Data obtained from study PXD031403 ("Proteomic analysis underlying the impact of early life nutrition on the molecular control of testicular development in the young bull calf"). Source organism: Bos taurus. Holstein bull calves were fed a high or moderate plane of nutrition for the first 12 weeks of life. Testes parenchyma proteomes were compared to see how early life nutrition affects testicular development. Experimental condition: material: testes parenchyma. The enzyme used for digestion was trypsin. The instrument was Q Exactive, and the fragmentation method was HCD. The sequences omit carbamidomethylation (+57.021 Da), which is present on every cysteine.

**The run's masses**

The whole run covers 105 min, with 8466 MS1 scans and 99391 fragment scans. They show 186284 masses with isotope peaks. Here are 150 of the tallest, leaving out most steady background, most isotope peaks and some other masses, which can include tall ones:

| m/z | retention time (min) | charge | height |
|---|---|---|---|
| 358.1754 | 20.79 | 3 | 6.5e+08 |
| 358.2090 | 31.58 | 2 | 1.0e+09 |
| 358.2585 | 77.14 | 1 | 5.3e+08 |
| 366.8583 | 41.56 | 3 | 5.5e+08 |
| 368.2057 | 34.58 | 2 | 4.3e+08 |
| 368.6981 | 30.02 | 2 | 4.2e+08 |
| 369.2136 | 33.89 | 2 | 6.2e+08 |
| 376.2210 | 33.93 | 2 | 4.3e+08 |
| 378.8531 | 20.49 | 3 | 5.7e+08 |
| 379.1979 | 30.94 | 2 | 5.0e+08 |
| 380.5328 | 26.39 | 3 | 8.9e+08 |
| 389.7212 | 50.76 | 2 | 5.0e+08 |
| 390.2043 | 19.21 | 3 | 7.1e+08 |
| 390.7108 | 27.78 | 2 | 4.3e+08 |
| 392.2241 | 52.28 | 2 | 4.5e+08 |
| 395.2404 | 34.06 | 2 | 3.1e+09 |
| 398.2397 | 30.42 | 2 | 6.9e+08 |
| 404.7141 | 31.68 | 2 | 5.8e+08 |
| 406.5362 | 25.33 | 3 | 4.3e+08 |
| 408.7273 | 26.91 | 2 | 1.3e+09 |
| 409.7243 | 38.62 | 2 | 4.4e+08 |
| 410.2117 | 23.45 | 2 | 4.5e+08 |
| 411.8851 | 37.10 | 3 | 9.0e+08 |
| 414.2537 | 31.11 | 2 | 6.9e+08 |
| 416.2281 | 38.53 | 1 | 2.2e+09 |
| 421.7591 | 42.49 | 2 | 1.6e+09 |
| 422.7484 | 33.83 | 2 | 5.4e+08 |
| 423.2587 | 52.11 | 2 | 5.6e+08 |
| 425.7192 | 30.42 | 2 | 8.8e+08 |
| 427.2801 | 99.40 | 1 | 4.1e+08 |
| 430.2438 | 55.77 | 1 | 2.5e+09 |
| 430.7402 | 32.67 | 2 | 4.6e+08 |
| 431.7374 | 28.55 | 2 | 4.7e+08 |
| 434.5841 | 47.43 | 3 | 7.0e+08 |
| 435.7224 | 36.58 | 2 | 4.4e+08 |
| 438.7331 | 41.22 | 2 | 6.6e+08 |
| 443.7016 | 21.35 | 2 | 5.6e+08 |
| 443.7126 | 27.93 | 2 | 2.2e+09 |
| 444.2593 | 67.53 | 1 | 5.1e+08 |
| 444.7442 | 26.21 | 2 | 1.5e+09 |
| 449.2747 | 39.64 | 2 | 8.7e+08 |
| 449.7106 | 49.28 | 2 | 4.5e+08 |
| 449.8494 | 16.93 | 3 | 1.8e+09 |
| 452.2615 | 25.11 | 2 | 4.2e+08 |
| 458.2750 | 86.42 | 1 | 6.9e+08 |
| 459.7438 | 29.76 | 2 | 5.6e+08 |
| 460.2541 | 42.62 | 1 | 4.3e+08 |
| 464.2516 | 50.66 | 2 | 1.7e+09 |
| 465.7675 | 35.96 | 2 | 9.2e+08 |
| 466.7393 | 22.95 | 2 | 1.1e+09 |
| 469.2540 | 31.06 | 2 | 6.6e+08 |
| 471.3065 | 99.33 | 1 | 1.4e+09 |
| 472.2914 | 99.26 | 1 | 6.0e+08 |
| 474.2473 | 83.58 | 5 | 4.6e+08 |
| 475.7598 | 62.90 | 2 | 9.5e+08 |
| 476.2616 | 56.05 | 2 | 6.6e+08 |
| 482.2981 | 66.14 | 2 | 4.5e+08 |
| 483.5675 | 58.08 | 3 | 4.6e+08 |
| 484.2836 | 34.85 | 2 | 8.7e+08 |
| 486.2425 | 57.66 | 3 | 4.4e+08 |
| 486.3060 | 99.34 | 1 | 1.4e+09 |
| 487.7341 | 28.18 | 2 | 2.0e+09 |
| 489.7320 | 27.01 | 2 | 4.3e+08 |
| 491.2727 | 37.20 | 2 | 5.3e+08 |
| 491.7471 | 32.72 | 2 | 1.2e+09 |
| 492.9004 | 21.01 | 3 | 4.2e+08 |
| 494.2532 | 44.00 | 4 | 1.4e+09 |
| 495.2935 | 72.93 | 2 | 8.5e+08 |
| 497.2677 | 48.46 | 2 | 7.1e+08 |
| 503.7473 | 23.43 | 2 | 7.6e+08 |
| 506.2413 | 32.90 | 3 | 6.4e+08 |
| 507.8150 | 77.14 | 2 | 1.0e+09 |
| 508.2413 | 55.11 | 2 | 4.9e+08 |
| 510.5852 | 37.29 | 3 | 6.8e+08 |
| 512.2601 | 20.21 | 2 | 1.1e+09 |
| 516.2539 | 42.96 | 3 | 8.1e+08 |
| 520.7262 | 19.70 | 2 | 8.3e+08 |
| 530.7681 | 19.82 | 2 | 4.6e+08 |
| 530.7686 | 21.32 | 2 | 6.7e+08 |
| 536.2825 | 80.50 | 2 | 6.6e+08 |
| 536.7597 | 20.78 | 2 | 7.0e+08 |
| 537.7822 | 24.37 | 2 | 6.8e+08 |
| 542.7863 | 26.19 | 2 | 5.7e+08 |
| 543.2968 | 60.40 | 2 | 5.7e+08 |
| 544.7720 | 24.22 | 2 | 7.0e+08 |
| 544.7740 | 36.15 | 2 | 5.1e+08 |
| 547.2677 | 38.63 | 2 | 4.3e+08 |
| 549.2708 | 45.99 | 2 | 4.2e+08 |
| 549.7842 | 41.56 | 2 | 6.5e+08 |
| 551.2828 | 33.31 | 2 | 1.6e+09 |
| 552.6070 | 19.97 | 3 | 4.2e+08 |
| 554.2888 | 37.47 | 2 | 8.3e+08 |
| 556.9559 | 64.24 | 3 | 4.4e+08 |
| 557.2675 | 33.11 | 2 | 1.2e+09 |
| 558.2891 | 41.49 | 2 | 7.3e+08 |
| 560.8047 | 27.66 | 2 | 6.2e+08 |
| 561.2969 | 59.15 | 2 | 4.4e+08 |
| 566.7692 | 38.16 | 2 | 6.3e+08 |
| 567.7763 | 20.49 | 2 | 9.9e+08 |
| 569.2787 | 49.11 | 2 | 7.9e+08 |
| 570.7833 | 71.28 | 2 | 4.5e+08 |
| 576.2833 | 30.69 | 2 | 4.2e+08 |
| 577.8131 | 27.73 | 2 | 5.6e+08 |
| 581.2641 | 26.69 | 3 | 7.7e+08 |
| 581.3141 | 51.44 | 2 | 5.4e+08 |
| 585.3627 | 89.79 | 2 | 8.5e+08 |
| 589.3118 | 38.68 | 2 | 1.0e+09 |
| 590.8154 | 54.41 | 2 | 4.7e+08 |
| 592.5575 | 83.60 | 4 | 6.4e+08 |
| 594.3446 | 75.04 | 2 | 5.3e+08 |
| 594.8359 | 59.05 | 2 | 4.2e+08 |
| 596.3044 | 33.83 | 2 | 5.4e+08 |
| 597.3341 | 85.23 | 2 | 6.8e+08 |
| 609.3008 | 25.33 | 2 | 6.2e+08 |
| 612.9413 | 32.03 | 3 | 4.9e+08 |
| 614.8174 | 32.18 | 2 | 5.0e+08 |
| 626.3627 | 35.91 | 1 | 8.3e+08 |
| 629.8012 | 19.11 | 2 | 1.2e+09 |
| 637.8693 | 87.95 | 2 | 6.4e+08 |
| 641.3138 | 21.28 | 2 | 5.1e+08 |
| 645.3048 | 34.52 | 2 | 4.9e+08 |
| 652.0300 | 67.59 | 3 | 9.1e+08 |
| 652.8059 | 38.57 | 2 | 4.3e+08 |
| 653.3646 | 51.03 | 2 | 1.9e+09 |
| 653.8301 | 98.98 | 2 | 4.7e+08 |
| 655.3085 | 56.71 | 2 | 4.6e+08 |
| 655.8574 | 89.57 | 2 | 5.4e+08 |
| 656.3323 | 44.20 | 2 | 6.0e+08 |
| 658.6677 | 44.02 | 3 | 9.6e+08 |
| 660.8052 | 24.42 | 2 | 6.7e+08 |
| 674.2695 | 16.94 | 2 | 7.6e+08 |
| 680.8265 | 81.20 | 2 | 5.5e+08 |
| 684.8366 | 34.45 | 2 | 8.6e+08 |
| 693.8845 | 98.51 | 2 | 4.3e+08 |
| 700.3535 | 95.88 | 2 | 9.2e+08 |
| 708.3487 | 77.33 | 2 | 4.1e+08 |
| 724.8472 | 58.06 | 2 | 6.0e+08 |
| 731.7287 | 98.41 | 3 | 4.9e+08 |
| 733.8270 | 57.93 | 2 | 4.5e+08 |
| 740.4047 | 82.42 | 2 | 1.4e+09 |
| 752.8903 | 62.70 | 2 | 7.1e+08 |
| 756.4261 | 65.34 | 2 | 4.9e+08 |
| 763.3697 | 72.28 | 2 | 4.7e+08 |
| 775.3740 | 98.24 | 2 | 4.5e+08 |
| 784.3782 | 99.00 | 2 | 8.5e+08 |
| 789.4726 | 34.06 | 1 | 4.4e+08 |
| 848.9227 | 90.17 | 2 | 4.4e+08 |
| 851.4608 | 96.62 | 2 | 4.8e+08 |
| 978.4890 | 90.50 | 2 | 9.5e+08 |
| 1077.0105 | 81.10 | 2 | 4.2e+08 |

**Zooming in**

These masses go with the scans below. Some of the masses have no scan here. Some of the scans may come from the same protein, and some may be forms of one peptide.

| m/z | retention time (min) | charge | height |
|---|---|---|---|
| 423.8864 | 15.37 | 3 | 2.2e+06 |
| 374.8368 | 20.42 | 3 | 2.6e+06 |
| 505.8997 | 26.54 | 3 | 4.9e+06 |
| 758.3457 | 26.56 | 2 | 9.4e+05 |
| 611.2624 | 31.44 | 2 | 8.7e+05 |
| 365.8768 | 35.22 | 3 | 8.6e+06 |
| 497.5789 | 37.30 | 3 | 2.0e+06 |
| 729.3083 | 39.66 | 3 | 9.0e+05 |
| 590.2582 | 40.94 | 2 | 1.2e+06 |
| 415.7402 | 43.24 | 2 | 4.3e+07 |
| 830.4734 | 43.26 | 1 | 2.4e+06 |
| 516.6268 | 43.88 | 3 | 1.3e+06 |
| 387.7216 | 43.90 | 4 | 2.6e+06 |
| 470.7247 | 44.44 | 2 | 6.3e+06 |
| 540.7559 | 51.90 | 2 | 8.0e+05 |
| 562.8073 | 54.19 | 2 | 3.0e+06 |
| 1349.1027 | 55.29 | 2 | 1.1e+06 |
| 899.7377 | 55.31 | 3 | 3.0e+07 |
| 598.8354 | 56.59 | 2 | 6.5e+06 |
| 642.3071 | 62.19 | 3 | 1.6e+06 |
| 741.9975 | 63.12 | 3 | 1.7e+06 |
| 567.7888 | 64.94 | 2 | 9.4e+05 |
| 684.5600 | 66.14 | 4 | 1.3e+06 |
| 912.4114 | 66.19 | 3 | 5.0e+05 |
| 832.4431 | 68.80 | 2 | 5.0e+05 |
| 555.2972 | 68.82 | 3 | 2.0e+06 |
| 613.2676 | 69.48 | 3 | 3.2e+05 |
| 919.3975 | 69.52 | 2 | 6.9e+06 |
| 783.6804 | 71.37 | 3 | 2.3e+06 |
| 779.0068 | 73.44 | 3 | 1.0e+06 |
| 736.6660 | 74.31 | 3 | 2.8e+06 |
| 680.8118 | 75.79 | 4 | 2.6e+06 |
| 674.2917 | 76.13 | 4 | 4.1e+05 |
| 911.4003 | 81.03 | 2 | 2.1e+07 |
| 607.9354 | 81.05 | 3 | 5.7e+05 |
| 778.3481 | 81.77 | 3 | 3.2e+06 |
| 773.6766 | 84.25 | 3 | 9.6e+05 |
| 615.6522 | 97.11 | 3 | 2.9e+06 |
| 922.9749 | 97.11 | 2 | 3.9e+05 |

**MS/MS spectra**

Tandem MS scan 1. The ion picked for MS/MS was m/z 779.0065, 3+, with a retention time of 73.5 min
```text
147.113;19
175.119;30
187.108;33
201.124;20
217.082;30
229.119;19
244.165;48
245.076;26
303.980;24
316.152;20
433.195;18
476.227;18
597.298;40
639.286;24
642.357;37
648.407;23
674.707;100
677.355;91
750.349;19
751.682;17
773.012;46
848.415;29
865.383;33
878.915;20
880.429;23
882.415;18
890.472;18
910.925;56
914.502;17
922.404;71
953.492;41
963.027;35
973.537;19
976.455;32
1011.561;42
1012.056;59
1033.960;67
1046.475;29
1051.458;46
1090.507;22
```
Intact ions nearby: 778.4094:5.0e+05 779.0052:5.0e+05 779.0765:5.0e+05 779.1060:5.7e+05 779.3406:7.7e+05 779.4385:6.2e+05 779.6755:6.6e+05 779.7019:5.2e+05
Candidates:
1. DEPRVPWM[Oxidation]EQEGPEYWDR (confidence 99%)
From: a variant or close relative of MHC class I heavy chain (O78030)
Peaks accounted for: 922.404: y7, 597.298: b5, 865.383: y6, 217.082: a2, 175.119: y1, 245.076: b2, 639.286: y4, 880.429: b7, 433.195: y6++, 476.227: y3

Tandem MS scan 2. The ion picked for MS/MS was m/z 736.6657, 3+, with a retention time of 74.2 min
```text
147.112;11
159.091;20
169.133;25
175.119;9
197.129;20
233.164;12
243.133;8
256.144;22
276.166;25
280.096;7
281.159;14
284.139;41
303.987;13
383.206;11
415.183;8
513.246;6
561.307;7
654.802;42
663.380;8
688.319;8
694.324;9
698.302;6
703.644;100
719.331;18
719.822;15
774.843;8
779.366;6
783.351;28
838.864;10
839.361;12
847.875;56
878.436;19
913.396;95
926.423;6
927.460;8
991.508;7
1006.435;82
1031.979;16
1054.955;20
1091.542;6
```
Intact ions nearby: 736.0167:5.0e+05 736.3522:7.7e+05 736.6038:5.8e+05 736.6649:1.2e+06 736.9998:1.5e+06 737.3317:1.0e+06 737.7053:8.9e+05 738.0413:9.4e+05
Candidates:
1. VPWMEQEGPEYWDRETR (confidence 99%)
From: MHC class I heavy chain (O78030)
Peaks accounted for: 703.644: y16+++, 913.396: y14++, 1006.435: y15++, 847.875: y13++, 654.802: y10++, 284.139: internal PW, 783.351: y12++, 276.166: y2, 169.133: a2, 256.144: internal PW-CO, 159.091: imm W, 1054.955: y16++, 197.129: b2, 719.331: y11++, 281.159: y4++, 839.361: y13-NH3++, 383.206: b3, 838.864: y13-H2O++, 175.119: y1, 415.183: internal PWM, 774.843: y12-NH3++, 561.307: y4, 513.246: y7++

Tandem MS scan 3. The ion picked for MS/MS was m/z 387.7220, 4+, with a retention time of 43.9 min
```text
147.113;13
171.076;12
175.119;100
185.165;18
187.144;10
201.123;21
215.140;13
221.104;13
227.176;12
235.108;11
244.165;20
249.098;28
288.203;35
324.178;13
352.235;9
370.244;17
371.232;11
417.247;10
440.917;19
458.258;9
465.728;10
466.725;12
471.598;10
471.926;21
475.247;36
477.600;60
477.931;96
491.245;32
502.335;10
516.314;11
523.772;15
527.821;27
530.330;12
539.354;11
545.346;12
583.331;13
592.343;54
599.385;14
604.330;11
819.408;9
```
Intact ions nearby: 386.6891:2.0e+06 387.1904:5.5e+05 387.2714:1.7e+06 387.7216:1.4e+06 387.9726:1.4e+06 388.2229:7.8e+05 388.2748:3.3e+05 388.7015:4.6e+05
Candidates:
1. VQHEGLREPLTLR (confidence 99%)
From: MHC class I heavy chain (O78030)
Peaks accounted for: 175.119: y1, 592.343: y10++, 475.247: b8++, 288.203: y2, 527.821: y9++, 440.917: y11+++, 523.772: b9++, 599.385: y5, 502.335: y4

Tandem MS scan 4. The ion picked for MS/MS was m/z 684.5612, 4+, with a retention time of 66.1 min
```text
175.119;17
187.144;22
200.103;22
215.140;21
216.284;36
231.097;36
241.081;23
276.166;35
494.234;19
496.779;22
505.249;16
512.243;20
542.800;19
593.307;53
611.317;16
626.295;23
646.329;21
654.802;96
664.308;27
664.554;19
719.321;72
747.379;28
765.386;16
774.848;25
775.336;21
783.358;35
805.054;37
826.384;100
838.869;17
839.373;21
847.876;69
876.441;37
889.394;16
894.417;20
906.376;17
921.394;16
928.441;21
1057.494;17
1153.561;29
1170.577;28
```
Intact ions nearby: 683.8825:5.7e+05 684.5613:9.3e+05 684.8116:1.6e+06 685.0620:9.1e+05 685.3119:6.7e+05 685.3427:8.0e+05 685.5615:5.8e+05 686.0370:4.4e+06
Against scan 2, this peptide measures about 527.24 Da heavier. The peaks in common include scan 2's y1, y2, y10++, y11++, y12++ and y13++.
Candidates:
1. EEPRVPWM[Oxidation]EQEGPEYWDRETR (confidence 99%)
From: MHC class I heavy chain (O78030)
Peaks accounted for: 826.384: y19+++, 654.802: y10++, 719.321: y11++, 847.876: y13++, 593.307: b5-H2O, 876.441: b7-H2O, 231.097: a2, 783.358: y12++, 276.166: y2, 774.848: y12-NH3++, 241.081: b2-H2O, 626.295: y9++, 839.373: y13-NH3++, 512.243: b4, 494.234: b4-H2O, 175.119: y1, 838.869: y13-H2O++, 611.317: b5, 889.394: y14-CH4SO++, 921.394: y14++

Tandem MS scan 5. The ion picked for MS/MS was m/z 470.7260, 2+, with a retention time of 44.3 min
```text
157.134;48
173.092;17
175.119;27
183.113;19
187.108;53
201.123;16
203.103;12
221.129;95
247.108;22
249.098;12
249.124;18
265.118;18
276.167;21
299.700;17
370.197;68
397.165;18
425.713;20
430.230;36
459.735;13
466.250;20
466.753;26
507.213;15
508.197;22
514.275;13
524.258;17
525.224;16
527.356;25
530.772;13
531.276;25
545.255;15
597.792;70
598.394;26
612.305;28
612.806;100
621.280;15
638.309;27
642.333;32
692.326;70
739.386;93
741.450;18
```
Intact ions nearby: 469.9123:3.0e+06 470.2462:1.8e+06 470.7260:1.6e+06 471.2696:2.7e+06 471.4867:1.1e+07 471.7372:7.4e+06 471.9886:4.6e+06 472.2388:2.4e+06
Candidates:
1. TFFDGPEK (confidence 90%)
From: NADH dehydrogenase [ubiquinone] 1 beta subcomplex subunit 5, mitochondrial (NDUFB5, Q02380)
Peaks accounted for: 221.129: a2, 692.326: y6, 430.230: y4, 249.124: b2, 545.255: y5
Probable co-eluting peptide: QHMQLLYTEPGATHTR [z=4] - 175.119: y1, 276.167: y2, 397.165: b3, 514.275: y4, 525.224: b4, 638.309: b5, 642.333: y6, 739.386: y7

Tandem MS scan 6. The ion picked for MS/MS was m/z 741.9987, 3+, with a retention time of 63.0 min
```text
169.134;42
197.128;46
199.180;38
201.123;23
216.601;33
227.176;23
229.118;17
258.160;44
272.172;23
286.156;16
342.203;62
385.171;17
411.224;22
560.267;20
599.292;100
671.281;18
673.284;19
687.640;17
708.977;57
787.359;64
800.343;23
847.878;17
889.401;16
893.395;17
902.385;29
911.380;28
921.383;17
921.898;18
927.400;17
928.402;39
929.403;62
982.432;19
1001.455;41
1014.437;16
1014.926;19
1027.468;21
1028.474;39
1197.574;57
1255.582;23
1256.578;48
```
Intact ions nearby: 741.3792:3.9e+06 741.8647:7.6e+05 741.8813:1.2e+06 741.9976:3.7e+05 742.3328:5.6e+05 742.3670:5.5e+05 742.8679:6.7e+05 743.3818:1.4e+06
Compared with scan 2, this peptide measures about 16.00 Da heavier. Recurring here: scan 2's b2 and y13++. Moved by the same mass, divided by the ion's charge: that scan's y14++ to 921.383, y15++ to 1014.437, y16+++ to 708.977.
Candidates:
1. VPWM[Oxidation]EQEGPEYWDRETR (confidence 90%)
From: MHC class I heavy chain (O78030)
Peaks accounted for: 787.359: b6, 708.977: y16+++, 197.128: b2, 258.160: y2-H2O, 169.134: a2, 982.432: y15-CH4SO++, 921.383: y14++, 847.878: y13++, 1014.437: y15++, 889.401: y14-CH4SO++

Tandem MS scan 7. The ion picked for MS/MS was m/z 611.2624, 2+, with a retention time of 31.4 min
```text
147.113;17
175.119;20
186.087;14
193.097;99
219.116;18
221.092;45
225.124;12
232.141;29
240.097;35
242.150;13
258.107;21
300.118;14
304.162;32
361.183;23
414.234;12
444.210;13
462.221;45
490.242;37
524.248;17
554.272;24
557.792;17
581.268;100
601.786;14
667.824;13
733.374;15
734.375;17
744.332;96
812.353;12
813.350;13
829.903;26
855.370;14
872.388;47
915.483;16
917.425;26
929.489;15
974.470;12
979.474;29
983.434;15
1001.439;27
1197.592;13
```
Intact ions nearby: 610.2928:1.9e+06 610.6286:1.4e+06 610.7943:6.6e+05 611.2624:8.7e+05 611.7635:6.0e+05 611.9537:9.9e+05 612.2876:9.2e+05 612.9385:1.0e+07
Candidates:
1. GYEQYGYEGR (confidence 99%)
From: MHC class I heavy chain (O78030)
Peaks accounted for: 581.268: y5, 193.097: a2, 744.332: y6, 872.388: y7, 221.092: b2, 240.097: internal EQ-H2O, 232.141: y2, 1001.439: y8, 361.183: y3, 258.107: internal EQ, 175.119: y1, 524.248: y4, 855.370: y7-NH3

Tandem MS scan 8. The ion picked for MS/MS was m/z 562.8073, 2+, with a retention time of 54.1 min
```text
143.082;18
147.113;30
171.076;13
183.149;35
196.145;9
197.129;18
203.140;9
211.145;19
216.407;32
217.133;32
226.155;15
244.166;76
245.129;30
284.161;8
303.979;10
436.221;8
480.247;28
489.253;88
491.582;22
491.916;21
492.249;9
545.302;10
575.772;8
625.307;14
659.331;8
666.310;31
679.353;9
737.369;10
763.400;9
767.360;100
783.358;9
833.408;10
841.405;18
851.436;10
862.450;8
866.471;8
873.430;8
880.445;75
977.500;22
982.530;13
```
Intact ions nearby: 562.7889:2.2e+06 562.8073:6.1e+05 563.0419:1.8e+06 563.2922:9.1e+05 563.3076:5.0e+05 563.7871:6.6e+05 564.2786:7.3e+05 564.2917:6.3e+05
Candidates:
1. AASGQGLHVTAL (confidence 60%)
From: Protein tyrosine phosphatase receptor type C-associated protein (PTPRCAP, Q1RMJ1), if the peptide is right
Peaks accounted for: 143.082: b2, 982.530: y10, 203.140: y2

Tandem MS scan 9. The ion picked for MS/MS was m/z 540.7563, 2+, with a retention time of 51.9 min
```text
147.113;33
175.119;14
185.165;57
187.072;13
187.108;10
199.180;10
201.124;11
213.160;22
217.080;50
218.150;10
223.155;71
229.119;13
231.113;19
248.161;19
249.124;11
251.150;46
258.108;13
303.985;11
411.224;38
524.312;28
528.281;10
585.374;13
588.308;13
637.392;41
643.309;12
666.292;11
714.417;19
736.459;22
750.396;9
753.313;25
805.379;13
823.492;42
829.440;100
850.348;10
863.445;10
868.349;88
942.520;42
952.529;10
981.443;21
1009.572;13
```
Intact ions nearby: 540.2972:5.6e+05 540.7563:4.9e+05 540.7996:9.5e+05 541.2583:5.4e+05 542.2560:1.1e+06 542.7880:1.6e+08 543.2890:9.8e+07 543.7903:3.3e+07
Candidates:
1. VLDSDTESSK (confidence 99%)
From: Sterile alpha motif domain containing 7 (SAMD7, E1BHF0)
Peaks accounted for: 868.349: y8, 185.165: a2, 147.113: y1, 753.313: y7, 213.160: b2, 981.443: y9, 666.292: y6, 850.348: y8-H2O
Probable co-eluting peptide: HIDELSLPR [z=2] - 175.119: y1, 251.150: b2, 585.374: y5, 714.417: y6, 829.440: y7, 942.520: y8

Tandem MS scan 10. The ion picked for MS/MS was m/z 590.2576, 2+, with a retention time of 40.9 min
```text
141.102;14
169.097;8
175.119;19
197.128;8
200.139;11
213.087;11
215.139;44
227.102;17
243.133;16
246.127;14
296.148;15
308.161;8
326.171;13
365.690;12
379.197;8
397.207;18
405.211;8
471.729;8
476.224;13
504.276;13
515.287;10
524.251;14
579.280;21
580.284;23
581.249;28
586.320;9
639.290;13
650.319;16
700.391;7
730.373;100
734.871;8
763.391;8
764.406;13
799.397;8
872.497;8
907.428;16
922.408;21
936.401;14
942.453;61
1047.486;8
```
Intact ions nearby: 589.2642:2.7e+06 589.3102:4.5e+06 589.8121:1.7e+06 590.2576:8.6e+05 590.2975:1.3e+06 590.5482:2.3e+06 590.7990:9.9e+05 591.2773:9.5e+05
Against scan 1, the neutral mass is about 1155.50 Da lighter. Shared peaks include that scan's y1, y3, y4 and y7.
Candidates:
1. QEGPEYWDR (confidence 90%)
From: MHC class I heavy chain (O78030)
Peaks accounted for: 581.249: p-H2O++, 922.408: y7, 175.119: y1, 639.290: y4, 476.224: y3
Probable co-eluting peptide: APELGHGVEGGNVAKPDPEVTER [z=4] - 169.097: b2, 405.211: y3, 504.276: y4, 730.373: y6, 942.453: y8

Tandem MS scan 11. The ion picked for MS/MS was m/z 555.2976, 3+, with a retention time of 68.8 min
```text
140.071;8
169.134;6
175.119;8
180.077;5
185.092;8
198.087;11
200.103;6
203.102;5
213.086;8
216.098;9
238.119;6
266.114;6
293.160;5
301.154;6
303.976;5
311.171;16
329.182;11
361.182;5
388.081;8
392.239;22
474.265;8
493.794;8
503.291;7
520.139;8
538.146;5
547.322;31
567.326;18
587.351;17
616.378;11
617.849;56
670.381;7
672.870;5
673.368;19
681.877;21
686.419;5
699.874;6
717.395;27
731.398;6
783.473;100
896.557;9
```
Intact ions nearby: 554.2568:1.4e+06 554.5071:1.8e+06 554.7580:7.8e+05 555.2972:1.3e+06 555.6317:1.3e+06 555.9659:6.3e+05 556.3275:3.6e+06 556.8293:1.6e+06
Candidates:
1. ETAQTFRVDLNTLR (confidence 99%)
From: MHC class I heavy chain (O78030)
Peaks accounted for: 617.849: y10++, 717.395: y12++, 681.877: y11++, 673.368: y11-NH3++, 567.326: y9++, 311.171: internal LNT-H2O, 616.378: y5, 329.182: internal LNT, 213.086: b2-H2O, 175.119: y1, 493.794: y8++, 503.291: y4, 731.398: y6, 672.870: y11-H2O++, 203.102: a2

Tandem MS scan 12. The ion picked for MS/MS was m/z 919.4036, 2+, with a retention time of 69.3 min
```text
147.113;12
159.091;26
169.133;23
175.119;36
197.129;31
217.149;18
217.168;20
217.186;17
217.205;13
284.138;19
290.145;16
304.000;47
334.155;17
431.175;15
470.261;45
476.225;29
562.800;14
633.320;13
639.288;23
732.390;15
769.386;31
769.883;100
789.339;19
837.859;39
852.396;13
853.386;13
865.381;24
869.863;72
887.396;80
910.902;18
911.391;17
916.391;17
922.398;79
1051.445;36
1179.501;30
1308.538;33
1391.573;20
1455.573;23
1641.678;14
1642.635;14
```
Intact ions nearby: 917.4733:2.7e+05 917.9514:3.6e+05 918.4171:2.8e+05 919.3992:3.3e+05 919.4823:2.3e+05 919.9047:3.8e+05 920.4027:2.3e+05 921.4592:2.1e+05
Relative to scan 1, the neutral mass is about 497.21 Da lighter. Recurring here: that scan's y1, y3, y4, y6 and y7.
Candidates:
1. VPWM[Oxidation]EQEGPEYWDR (confidence 90%)
From: MHC class I heavy chain (O78030)
Peaks accounted for: 887.396: p-CH4SO++, 922.398: y7, 869.863: y13++, 837.859: y13-CH4SO++, 1051.445: y8, 175.119: y1, 1308.538: y10, 197.129: b2, 1179.501: y9, 476.225: y3, 159.091: imm W, 865.381: y6, 639.288: y4, 169.133: a2, 1455.573: y11, 284.138: internal PW, 916.391: b7, 290.145: y2, 431.175: internal PWM[Oxidation], 1641.678: y12

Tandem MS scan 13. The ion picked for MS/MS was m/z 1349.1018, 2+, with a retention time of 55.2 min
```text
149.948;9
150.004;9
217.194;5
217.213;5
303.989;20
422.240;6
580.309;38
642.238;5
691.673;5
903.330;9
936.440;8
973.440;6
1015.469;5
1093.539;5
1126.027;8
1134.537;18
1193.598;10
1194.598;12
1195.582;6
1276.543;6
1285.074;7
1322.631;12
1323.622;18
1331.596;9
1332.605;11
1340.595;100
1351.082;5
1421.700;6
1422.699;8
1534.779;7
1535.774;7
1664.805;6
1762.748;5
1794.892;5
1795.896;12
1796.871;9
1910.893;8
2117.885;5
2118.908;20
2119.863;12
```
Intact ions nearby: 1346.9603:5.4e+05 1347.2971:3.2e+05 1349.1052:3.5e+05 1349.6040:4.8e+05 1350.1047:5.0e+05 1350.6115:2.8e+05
Candidates:
1. EGEDQTQDMELVETRPSGDGTFQK (confidence 90%)
From: MHC class I heavy chain (O78030)
Peaks accounted for: 1340.595: p-NH3++, 580.309: y5, 1322.631: y12, 1194.598: y11 M+1, 1193.598: y11, 903.330: b8, 936.440: y9, 1422.699: y13 M+1, 1535.774: y14 M+1, 1534.779: y14, 422.240: y3, 1421.700: y13, 2117.885: b19, 642.238: b6-H2O

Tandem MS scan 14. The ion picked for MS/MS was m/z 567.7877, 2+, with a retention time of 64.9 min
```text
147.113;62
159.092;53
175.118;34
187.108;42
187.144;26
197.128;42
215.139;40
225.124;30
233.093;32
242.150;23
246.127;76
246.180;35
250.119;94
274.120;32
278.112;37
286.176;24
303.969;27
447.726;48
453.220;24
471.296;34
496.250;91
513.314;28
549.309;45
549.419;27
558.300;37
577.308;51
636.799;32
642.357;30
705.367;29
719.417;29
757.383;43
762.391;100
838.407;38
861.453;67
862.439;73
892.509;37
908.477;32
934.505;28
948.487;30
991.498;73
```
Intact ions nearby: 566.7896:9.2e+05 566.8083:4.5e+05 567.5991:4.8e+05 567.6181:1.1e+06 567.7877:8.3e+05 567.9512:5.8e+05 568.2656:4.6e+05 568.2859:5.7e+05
Candidates:
1. WSVGGAPFSAR (confidence 99%)
From: EMI domain containing 1 (EMID1, A0A3Q1M651)
Peaks accounted for: 762.391: y8, 246.127: a2, 861.453: y9, 159.092: imm W, 577.308: y5, 175.118: y1, 274.120: b2, 948.487: y10, 705.367: y7

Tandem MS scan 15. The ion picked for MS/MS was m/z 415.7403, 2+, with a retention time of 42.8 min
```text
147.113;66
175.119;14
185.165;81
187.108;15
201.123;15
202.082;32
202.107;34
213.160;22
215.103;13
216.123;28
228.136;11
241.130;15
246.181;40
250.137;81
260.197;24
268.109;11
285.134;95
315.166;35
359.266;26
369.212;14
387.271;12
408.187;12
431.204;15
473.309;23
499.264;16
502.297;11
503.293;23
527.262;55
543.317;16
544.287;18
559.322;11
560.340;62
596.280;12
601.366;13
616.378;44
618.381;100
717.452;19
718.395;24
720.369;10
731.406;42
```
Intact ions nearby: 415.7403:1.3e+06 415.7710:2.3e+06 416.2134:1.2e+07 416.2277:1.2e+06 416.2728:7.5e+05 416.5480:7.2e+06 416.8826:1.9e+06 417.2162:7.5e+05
Compared with scan 11, this peptide measures about 833.40 Da lighter. Shared peaks include scan 11's y1, y4, y5 and y6.
Candidates:
1. VDLNTLR (confidence 90%)
From: MHC class I heavy chain (O78030)
Peaks accounted for: 616.378: y5, 731.406: y6, 503.293: y4, 187.108: a2, 175.119: y1, 215.103: b2

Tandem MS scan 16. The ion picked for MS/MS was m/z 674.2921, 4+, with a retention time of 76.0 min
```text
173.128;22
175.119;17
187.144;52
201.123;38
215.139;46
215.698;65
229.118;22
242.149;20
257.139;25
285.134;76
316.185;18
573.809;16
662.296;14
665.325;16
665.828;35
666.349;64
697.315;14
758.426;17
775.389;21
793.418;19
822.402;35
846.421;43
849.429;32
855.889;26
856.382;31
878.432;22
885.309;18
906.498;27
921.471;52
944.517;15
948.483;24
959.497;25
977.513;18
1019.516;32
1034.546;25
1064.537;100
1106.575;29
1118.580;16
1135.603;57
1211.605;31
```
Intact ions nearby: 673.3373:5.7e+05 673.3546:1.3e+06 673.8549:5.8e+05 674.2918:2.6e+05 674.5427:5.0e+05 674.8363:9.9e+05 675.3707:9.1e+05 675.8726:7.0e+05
Candidates:
1. HTCEQGDGVGPYGWEFHDGVSFGR (confidence 60%)
From: Mannosyl-oligosaccharide glucosidase (MOGS, A0A3Q1M9D9), if the peptide is right
Peaks accounted for: 855.889: y15++, 885.309: b8, 175.119: y1, 697.315: y12++

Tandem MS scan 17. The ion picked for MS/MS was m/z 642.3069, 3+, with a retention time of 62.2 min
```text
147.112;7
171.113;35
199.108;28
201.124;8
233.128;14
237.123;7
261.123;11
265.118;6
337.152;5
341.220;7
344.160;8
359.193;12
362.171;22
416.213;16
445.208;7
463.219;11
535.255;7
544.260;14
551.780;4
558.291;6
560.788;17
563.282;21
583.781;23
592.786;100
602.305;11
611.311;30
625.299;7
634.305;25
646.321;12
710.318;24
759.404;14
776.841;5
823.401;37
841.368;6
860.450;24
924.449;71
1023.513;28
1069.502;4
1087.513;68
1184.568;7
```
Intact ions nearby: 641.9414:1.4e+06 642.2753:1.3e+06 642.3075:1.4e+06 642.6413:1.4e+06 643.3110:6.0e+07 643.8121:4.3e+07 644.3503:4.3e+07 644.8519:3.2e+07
Candidates:
1. DILNSSTAFEQSHSFNK (confidence 60%)
From: Ligand dependent nuclear receptor interacting factor 1 (LRIF1, A0AAA9SVD5), if the peptide is right
Peaks accounted for: 201.124: a2, 147.112: y1

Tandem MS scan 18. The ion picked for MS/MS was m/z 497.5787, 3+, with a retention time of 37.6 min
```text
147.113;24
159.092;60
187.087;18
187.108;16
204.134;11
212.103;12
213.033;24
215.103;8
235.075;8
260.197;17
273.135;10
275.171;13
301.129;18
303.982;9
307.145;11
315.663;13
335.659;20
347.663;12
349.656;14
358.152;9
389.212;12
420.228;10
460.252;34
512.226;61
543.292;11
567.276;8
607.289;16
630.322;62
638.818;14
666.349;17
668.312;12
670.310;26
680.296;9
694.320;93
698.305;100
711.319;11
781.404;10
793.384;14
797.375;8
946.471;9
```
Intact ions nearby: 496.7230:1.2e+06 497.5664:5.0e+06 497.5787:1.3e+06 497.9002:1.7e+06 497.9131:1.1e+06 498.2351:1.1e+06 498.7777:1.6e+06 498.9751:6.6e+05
Candidates:
1. VDSDKEEDIAELK (confidence 90%)
From: Rap1 GTPase-GDP dissociation stimulator 1 (RAP1GDS1, Q04173)
Peaks accounted for: 147.113: y1, 260.197: y2, 187.108: a2, 638.818: y11++, 273.135: b5++, 946.471: y8, 215.103: b2
Probable co-eluting peptide: HYGPGWVSM[Oxidation]ANAGK [z=3] - 204.134: y2, 275.171: y3, 301.129: b2, 358.152: b3, 389.212: y4, 460.252: y5, 512.226: b5, 607.289: y6, 694.320: y7, 698.305: b6, 793.384: y8, 797.375: b7

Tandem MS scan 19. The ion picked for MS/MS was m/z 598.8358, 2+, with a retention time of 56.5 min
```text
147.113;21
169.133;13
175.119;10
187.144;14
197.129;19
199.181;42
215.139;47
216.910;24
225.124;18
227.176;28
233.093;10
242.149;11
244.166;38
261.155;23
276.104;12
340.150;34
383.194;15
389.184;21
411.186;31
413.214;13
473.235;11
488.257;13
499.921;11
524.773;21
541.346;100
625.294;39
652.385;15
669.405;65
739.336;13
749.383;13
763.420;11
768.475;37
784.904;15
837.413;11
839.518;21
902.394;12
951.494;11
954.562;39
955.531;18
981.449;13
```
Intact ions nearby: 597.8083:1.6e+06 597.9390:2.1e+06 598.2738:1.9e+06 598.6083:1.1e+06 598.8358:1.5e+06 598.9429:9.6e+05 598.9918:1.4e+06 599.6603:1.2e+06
Candidates:
1. ELDAVQPGVLR (confidence 99%)
From: 2-aminoethanethiol dioxygenase (ADO, G3MZK0)
Peaks accounted for: 541.346: y5, 669.405: y6, 215.139: a2, 768.475: y7, 340.150: b3-H2O, 411.186: b4-H2O, 839.518: y8, 225.124: b2-H2O, 652.385: y6-NH3, 175.119: y1

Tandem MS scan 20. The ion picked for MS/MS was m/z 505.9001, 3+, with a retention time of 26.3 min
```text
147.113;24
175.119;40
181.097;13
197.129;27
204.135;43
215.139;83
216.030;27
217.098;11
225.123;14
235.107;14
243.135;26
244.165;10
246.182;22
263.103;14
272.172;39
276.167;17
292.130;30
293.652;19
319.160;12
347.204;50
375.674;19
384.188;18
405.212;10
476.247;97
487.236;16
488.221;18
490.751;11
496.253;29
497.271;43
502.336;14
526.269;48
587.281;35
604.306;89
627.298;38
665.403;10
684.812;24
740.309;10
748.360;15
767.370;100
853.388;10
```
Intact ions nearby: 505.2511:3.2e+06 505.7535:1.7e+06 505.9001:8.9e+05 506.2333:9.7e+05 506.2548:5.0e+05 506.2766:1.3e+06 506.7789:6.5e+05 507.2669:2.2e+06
Candidates:
1. FDSDAPNPRDEPR (confidence 99%)
From: a variant or close relative of MHC class I heavy chain (O78030)
Peaks accounted for: 526.269: y9++, 175.119: y1, 272.172: y2, 627.298: y11++, 684.812: y12++, 384.188: y3-NH3, 263.103: b2, 235.107: a2, 490.751: y8++
Probable co-eluting peptide: ELYQEATR [z=2] - 243.135: b2, 276.167: y2, 347.204: y3, 476.247: y4, 604.306: y5, 767.370: y6

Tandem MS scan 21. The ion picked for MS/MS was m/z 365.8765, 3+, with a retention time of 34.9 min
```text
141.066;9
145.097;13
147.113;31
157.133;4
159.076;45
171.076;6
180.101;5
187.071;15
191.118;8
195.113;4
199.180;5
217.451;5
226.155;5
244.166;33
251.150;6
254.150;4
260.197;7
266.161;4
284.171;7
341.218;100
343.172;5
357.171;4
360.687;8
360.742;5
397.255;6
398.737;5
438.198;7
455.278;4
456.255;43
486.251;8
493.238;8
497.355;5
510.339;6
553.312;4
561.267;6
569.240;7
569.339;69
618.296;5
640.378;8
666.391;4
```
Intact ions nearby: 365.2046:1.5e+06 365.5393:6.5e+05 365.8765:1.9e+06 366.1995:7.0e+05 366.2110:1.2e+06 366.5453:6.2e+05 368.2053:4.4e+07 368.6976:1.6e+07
Candidates:
1. DALLRADPPK (confidence 99%)
From: MHC class I heavy chain (O78030)
Peaks accounted for: 341.218: y3, 569.339: b5, 159.076: a2, 456.255: internal LRAD, 244.166: y2, 147.113: y1, 187.071: b2, 640.378: b6, 398.737: y7++, 343.172: internal RAD, 226.155: y2-H2O, 195.113: internal PP, 266.161: y7+++, 455.278: y8++

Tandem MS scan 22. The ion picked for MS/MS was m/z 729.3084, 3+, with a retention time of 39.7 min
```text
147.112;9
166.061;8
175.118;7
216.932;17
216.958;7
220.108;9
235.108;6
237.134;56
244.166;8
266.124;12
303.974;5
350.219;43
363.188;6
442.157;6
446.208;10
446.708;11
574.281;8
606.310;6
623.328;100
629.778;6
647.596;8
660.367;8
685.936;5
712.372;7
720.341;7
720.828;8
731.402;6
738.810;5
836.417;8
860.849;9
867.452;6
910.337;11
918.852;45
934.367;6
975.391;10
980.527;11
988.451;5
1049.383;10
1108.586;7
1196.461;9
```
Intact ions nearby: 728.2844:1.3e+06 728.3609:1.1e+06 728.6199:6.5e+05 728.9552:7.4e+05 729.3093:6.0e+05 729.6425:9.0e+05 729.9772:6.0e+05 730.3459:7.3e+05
Candidates: no reliable match

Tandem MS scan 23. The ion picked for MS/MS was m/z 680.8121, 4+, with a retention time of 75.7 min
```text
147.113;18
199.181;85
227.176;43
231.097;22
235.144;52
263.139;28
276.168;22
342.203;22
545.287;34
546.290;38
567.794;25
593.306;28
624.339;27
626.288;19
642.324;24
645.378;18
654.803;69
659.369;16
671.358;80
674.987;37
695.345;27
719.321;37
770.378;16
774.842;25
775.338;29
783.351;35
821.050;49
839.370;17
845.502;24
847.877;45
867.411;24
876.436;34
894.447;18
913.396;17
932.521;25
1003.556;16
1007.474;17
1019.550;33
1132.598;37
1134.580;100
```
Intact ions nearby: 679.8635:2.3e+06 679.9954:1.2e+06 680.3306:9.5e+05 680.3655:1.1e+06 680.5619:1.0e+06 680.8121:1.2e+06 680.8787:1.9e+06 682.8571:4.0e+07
Candidates:
1. EEPRVPWMEQEGPEYWDRETR via the M+1 peak (confidence 90%)
From: MHC class I heavy chain (O78030)
Peaks accounted for: 654.803: y10++, 821.050: y19+++, 847.877: b14++, 719.321: y11++, 783.351: b13++, 876.436: b7-H2O, 775.338: b13-NH3++ M+1, 593.306: b5-H2O, 774.842: b13-NH3++, 231.097: a2, 276.168: y2, 626.288: y9++, 894.447: b7, 839.370: b14-NH3++, 913.396: y14++, 1007.474: b8-H2O

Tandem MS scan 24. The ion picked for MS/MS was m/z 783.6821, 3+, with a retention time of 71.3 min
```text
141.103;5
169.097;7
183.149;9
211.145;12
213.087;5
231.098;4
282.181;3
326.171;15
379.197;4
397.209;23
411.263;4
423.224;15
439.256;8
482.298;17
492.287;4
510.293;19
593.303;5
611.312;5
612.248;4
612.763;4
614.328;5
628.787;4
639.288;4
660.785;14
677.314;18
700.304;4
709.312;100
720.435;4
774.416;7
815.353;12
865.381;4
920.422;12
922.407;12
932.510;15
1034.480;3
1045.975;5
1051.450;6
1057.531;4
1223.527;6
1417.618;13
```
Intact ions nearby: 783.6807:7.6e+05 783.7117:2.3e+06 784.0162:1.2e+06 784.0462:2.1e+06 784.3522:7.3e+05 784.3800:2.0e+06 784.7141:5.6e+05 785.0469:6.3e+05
Relative to scan 12, the neutral mass is about 511.23 Da heavier. Recurring here: that scan's y4, y6, y7 and y8.
Candidates:
1. EEPRVPWM[Oxidation]EQEGPEYWDR (confidence 90%)
From: MHC class I heavy chain (O78030)
Peaks accounted for: 922.407: y7, 1051.450: y8, 611.312: b5, 1045.975: y16++, 593.303: b5-H2O, 865.381: y6, 639.288: y4, 231.098: a2
Probable co-eluting peptide: APLDIPIPDPPPKDDEM[Oxidation]ETDK [z=3] - 169.097: b2, 282.181: b3, 397.209: b4, 510.293: b5, 720.435: b7, 932.510: b9, 1417.618: y12

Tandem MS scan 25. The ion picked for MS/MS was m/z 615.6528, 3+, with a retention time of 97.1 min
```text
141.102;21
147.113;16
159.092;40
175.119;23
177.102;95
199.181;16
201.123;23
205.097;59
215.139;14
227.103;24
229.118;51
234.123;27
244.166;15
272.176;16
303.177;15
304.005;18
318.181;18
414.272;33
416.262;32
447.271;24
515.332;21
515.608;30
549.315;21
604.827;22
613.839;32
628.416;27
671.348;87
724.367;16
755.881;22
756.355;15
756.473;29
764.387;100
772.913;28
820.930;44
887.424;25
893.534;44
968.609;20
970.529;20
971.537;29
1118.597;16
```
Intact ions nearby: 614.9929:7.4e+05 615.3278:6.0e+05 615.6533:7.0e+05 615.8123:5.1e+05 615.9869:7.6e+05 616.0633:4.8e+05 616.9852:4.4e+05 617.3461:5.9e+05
Candidates:
1. GFLWDEGFHQLVIQR (confidence 99%)
From: Mannosyl-oligosaccharide glucosidase (MOGS, A0A3Q1M9D9)
Peaks accounted for: 764.387: y12++, 177.102: a2, 671.348: y11++, 205.097: b2, 893.534: y7, 820.930: y13++, 159.092: imm W, 416.262: y3, 613.839: y10++, 756.473: y6, 628.416: y5, 447.271: y7++, 175.119: y1, 604.827: y10-H2O++, 755.881: y12-NH3++, 515.332: y4, 549.315: y9++, 318.181: b3, 303.177: y2

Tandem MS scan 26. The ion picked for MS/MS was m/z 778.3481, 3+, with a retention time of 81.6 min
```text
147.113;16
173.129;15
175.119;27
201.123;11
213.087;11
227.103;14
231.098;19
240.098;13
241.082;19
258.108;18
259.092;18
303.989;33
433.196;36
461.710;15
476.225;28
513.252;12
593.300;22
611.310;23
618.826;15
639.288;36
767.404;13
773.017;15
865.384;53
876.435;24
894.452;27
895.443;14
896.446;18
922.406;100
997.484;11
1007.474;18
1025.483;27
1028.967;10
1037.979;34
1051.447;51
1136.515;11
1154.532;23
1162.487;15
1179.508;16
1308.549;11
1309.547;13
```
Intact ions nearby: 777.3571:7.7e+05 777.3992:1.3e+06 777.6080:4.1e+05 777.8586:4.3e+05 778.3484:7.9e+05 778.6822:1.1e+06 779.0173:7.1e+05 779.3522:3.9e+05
Compared with scan 24, the neutral mass is about 16.00 Da lighter. Recurring here: scan 24's b5, y4, y6, y7 and y8. Moved by the same mass, divided by the ion's charge: scan 24's y16++ to 1037.979.
Candidates:
1. EEPRVPWMEQEGPEYWDR (confidence 99%)
From: MHC class I heavy chain (O78030)
Peaks accounted for: 922.406: y7, 865.384: y6, 1051.447: y8, 639.288: y4, 433.196: y6++, 1037.979: y16++, 476.225: y3, 1025.483: b8, 894.452: b7, 175.119: y1, 876.435: b7-H2O, 1154.532: b9, 611.310: b5, 593.300: b5-H2O, 241.082: b2-H2O, 231.098: a2, 258.108: internal EQ, 1007.474: b8-H2O, 259.092: b2, 1179.508: y9, 1162.487: y9-NH3, 461.710: y7++, 227.103: internal EP, 767.404: internal PRVPWM, 1309.547: y10 M+1, 240.098: internal EQ-H2O, 513.252: b8++, 1136.515: b9-H2O, 1308.549: y10, 1028.967: y16-H2O++

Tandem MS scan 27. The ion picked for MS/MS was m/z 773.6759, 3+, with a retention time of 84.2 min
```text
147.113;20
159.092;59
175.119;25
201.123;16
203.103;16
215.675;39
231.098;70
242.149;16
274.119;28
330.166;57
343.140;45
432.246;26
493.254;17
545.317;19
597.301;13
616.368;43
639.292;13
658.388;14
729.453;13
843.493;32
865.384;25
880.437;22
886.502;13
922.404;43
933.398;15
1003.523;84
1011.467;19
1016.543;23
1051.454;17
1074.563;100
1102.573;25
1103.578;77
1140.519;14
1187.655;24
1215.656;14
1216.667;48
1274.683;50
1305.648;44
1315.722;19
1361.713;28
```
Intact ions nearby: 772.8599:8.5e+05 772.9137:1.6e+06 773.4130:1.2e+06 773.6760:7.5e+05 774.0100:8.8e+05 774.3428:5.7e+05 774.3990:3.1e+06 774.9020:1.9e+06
Relative to scan 1, the neutral mass is about 15.99 Da lighter. Shared peaks include scan 1's b5, b7, y1, y4, y6 and y7.
Candidates:
1. DEPRVPWMEQEGPEYWDR (confidence 99%)
From: a variant or close relative of MHC class I heavy chain (O78030)
Peaks accounted for: 159.092: imm W, 922.404: y7, 175.119: y1, 865.384: y6, 880.437: b7, 1011.467: b8, 1051.454: y8, 1140.519: b9, 597.301: b5, 639.292: y4
Probable co-eluting peptide: TEVLSEDLLQIER [z=2] - 231.098: b2, 330.166: b3, 658.388: y5, 886.502: y7, 1102.573: y9, 1215.656: y10

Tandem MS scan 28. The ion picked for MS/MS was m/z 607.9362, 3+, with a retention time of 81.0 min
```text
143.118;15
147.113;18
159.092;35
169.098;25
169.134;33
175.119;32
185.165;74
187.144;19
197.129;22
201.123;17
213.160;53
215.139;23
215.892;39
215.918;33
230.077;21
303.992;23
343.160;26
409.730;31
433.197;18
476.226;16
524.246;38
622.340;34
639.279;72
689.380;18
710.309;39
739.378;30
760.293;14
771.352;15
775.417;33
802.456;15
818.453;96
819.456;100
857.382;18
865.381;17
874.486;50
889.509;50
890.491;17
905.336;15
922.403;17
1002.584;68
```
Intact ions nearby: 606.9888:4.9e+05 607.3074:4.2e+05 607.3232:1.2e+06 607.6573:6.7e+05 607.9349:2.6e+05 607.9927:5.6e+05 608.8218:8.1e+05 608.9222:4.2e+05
Against scan 12, the neutral mass is about 16.01 Da lighter. Recurring here: scan 12's b2, y1, y3, y4, y6 and y7.
Candidates:
1. VPWMEQEGPEYWDR (confidence 99%)
From: MHC class I heavy chain (O78030)
Peaks accounted for: 639.279: y4, 159.092: imm W, 169.134: a2, 175.119: y1, 197.129: b2, 433.197: y6++, 922.403: y7, 865.381: y6, 476.226: y3, 771.352: b6

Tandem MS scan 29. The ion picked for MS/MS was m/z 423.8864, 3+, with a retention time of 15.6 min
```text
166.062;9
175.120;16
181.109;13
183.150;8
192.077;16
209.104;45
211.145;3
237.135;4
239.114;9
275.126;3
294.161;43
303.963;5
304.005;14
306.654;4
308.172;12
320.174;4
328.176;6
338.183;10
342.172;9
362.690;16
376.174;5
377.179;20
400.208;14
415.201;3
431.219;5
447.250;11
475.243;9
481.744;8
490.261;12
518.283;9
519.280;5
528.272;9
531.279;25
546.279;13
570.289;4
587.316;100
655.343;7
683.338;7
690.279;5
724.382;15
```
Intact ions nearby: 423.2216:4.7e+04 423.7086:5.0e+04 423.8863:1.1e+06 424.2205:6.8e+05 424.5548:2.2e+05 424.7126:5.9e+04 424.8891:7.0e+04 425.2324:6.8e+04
Candidates:
1. AHVTHHPISDR (confidence 50%)
2. AHVTHHPLSDR (confidence 50%)
From: a variant or close relative of MHC class I heavy chain (O78030)
Peaks accounted for, assuming the first: 587.316: y5, 209.104: b2, 294.161: y5++, 531.279: y9++, 377.179: y3, 175.120: y1, 362.690: y6++, 400.208: y10+++, 546.279: b5, 181.109: a2, 490.261: y4, 308.172: b3, 338.183: internal HVT, 239.114: internal TH, 518.283: a5, 475.243: internal HVTH, 342.172: b6++, 528.272: b5-H2O, 183.150: internal PI-CO, 481.744: y8++, 655.343: a6, 683.338: b6, 431.219: y7++, 376.174: internal THH, 320.174: internal HVT-H2O, 237.135: internal HV, 570.289: y5-NH3, 275.126: internal HH, 211.145: internal PI

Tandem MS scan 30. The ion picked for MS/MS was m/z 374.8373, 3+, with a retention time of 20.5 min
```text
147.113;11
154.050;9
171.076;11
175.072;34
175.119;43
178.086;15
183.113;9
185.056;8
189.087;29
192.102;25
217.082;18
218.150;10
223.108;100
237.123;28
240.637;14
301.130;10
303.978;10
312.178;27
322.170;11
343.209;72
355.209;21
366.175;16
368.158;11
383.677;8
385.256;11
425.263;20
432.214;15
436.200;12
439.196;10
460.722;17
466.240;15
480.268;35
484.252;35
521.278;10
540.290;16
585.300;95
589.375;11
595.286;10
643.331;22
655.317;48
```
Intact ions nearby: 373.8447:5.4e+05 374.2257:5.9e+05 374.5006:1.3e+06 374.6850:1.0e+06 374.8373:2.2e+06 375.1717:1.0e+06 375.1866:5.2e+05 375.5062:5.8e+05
Candidates:
1. DSGGYYHPAR (confidence 99%)
From: Protein tyrosine phosphatase receptor type C-associated protein (PTPRCAP, Q1RMJ1)
Peaks accounted for: 343.209: y3, 175.119: y1, 480.268: y4, 175.072: a2, 643.331: y5, 460.722: y8++, 432.214: y7++, 240.637: y4++, 322.170: y5++, 185.056: b2-H2O

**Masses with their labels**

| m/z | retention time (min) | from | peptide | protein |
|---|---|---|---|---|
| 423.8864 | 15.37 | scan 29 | AHVTHHPISDR (I or L uncertain) | a variant or close relative of MHC class I heavy chain (O78030) |
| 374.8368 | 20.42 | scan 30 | DSGGYYHPAR | PTPRCAP |
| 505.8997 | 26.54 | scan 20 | FDSDAPNPRDEPR | a variant or close relative of MHC class I heavy chain (O78030) |
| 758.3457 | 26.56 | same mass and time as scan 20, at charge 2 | FDSDAPNPRDEPR | a variant or close relative of MHC class I heavy chain (O78030) |
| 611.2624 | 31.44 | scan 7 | GYEQYGYEGR | MHC class I heavy chain (O78030) |
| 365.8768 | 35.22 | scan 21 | DALLRADPPK | MHC class I heavy chain (O78030) |
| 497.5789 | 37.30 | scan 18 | VDSDKEEDIAELK | RAP1GDS1 |
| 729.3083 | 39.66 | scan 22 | not assigned | - |
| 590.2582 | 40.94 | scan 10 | QEGPEYWDR | MHC class I heavy chain (O78030) |
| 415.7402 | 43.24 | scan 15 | VDLNTLR | MHC class I heavy chain (O78030) |
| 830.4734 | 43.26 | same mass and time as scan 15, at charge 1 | VDLNTLR | MHC class I heavy chain (O78030) |
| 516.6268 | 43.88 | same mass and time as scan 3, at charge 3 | VQHEGLREPLTLR | MHC class I heavy chain (O78030) |
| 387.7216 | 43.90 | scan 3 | VQHEGLREPLTLR | MHC class I heavy chain (O78030) |
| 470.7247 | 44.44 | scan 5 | TFFDGPEK | NDUFB5 |
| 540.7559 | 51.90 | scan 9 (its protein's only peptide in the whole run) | VLDSDTESSK | SAMD7 (rests on one peptide) |
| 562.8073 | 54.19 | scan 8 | AASGQGLHVTAL (uncertain) | PTPRCAP, if the peptide is right |
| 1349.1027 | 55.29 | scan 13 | EGEDQTQDMELVETRPSGDGTFQK | MHC class I heavy chain (O78030) |
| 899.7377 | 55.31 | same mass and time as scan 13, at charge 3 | EGEDQTQDMELVETRPSGDGTFQK | MHC class I heavy chain (O78030) |
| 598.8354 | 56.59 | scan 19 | ELDAVQPGVLR | ADO |
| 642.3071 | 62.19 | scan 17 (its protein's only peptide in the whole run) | DILNSSTAFEQSHSFNK (uncertain) | LRIF1, if the peptide is right (rests on one peptide) |
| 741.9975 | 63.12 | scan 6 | VPWM[Oxidation]EQEGPEYWDRETR | MHC class I heavy chain (O78030) |
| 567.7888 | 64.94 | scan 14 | WSVGGAPFSAR | EMID1 |
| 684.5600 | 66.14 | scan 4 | EEPRVPWM[Oxidation]EQEGPEYWDRETR | MHC class I heavy chain (O78030) |
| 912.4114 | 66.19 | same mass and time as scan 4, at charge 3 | EEPRVPWM[Oxidation]EQEGPEYWDRETR | MHC class I heavy chain (O78030) |
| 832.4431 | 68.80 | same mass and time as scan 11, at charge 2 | ETAQTFRVDLNTLR | MHC class I heavy chain (O78030) |
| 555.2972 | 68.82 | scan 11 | ETAQTFRVDLNTLR | MHC class I heavy chain (O78030) |
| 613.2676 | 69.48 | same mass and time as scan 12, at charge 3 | VPWM[Oxidation]EQEGPEYWDR | MHC class I heavy chain (O78030) |
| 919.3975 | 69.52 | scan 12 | VPWM[Oxidation]EQEGPEYWDR | MHC class I heavy chain (O78030) |
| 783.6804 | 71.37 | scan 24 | EEPRVPWM[Oxidation]EQEGPEYWDR | MHC class I heavy chain (O78030) |
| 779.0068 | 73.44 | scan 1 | DEPRVPWM[Oxidation]EQEGPEYWDR | a variant or close relative of MHC class I heavy chain (O78030) |
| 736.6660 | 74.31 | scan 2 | VPWMEQEGPEYWDRETR | MHC class I heavy chain (O78030) |
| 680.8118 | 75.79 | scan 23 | EEPRVPWMEQEGPEYWDRETR via the M+1 peak | MHC class I heavy chain (O78030) |
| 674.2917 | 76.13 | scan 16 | HTCEQGDGVGPYGWEFHDGVSFGR (uncertain) | MOGS, if the peptide is right |
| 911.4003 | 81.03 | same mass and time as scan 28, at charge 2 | VPWMEQEGPEYWDR | MHC class I heavy chain (O78030) |
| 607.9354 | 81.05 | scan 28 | VPWMEQEGPEYWDR | MHC class I heavy chain (O78030) |
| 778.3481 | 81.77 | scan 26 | EEPRVPWMEQEGPEYWDR | MHC class I heavy chain (O78030) |
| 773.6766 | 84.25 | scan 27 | DEPRVPWMEQEGPEYWDR | a variant or close relative of MHC class I heavy chain (O78030) |
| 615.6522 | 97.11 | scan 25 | GFLWDEGFHQLVIQR | MOGS |
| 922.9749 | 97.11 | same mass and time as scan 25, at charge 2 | GFLWDEGFHQLVIQR | MOGS |

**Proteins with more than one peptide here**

- Scans 1, 2, 3, 4, 6, 7, 10, 11, 12, 13, 15, 20, 21, 23, 24, 26, 27, 28 and 29: 14 peptides of MHC class I heavy chain (O78030) or of its close relatives.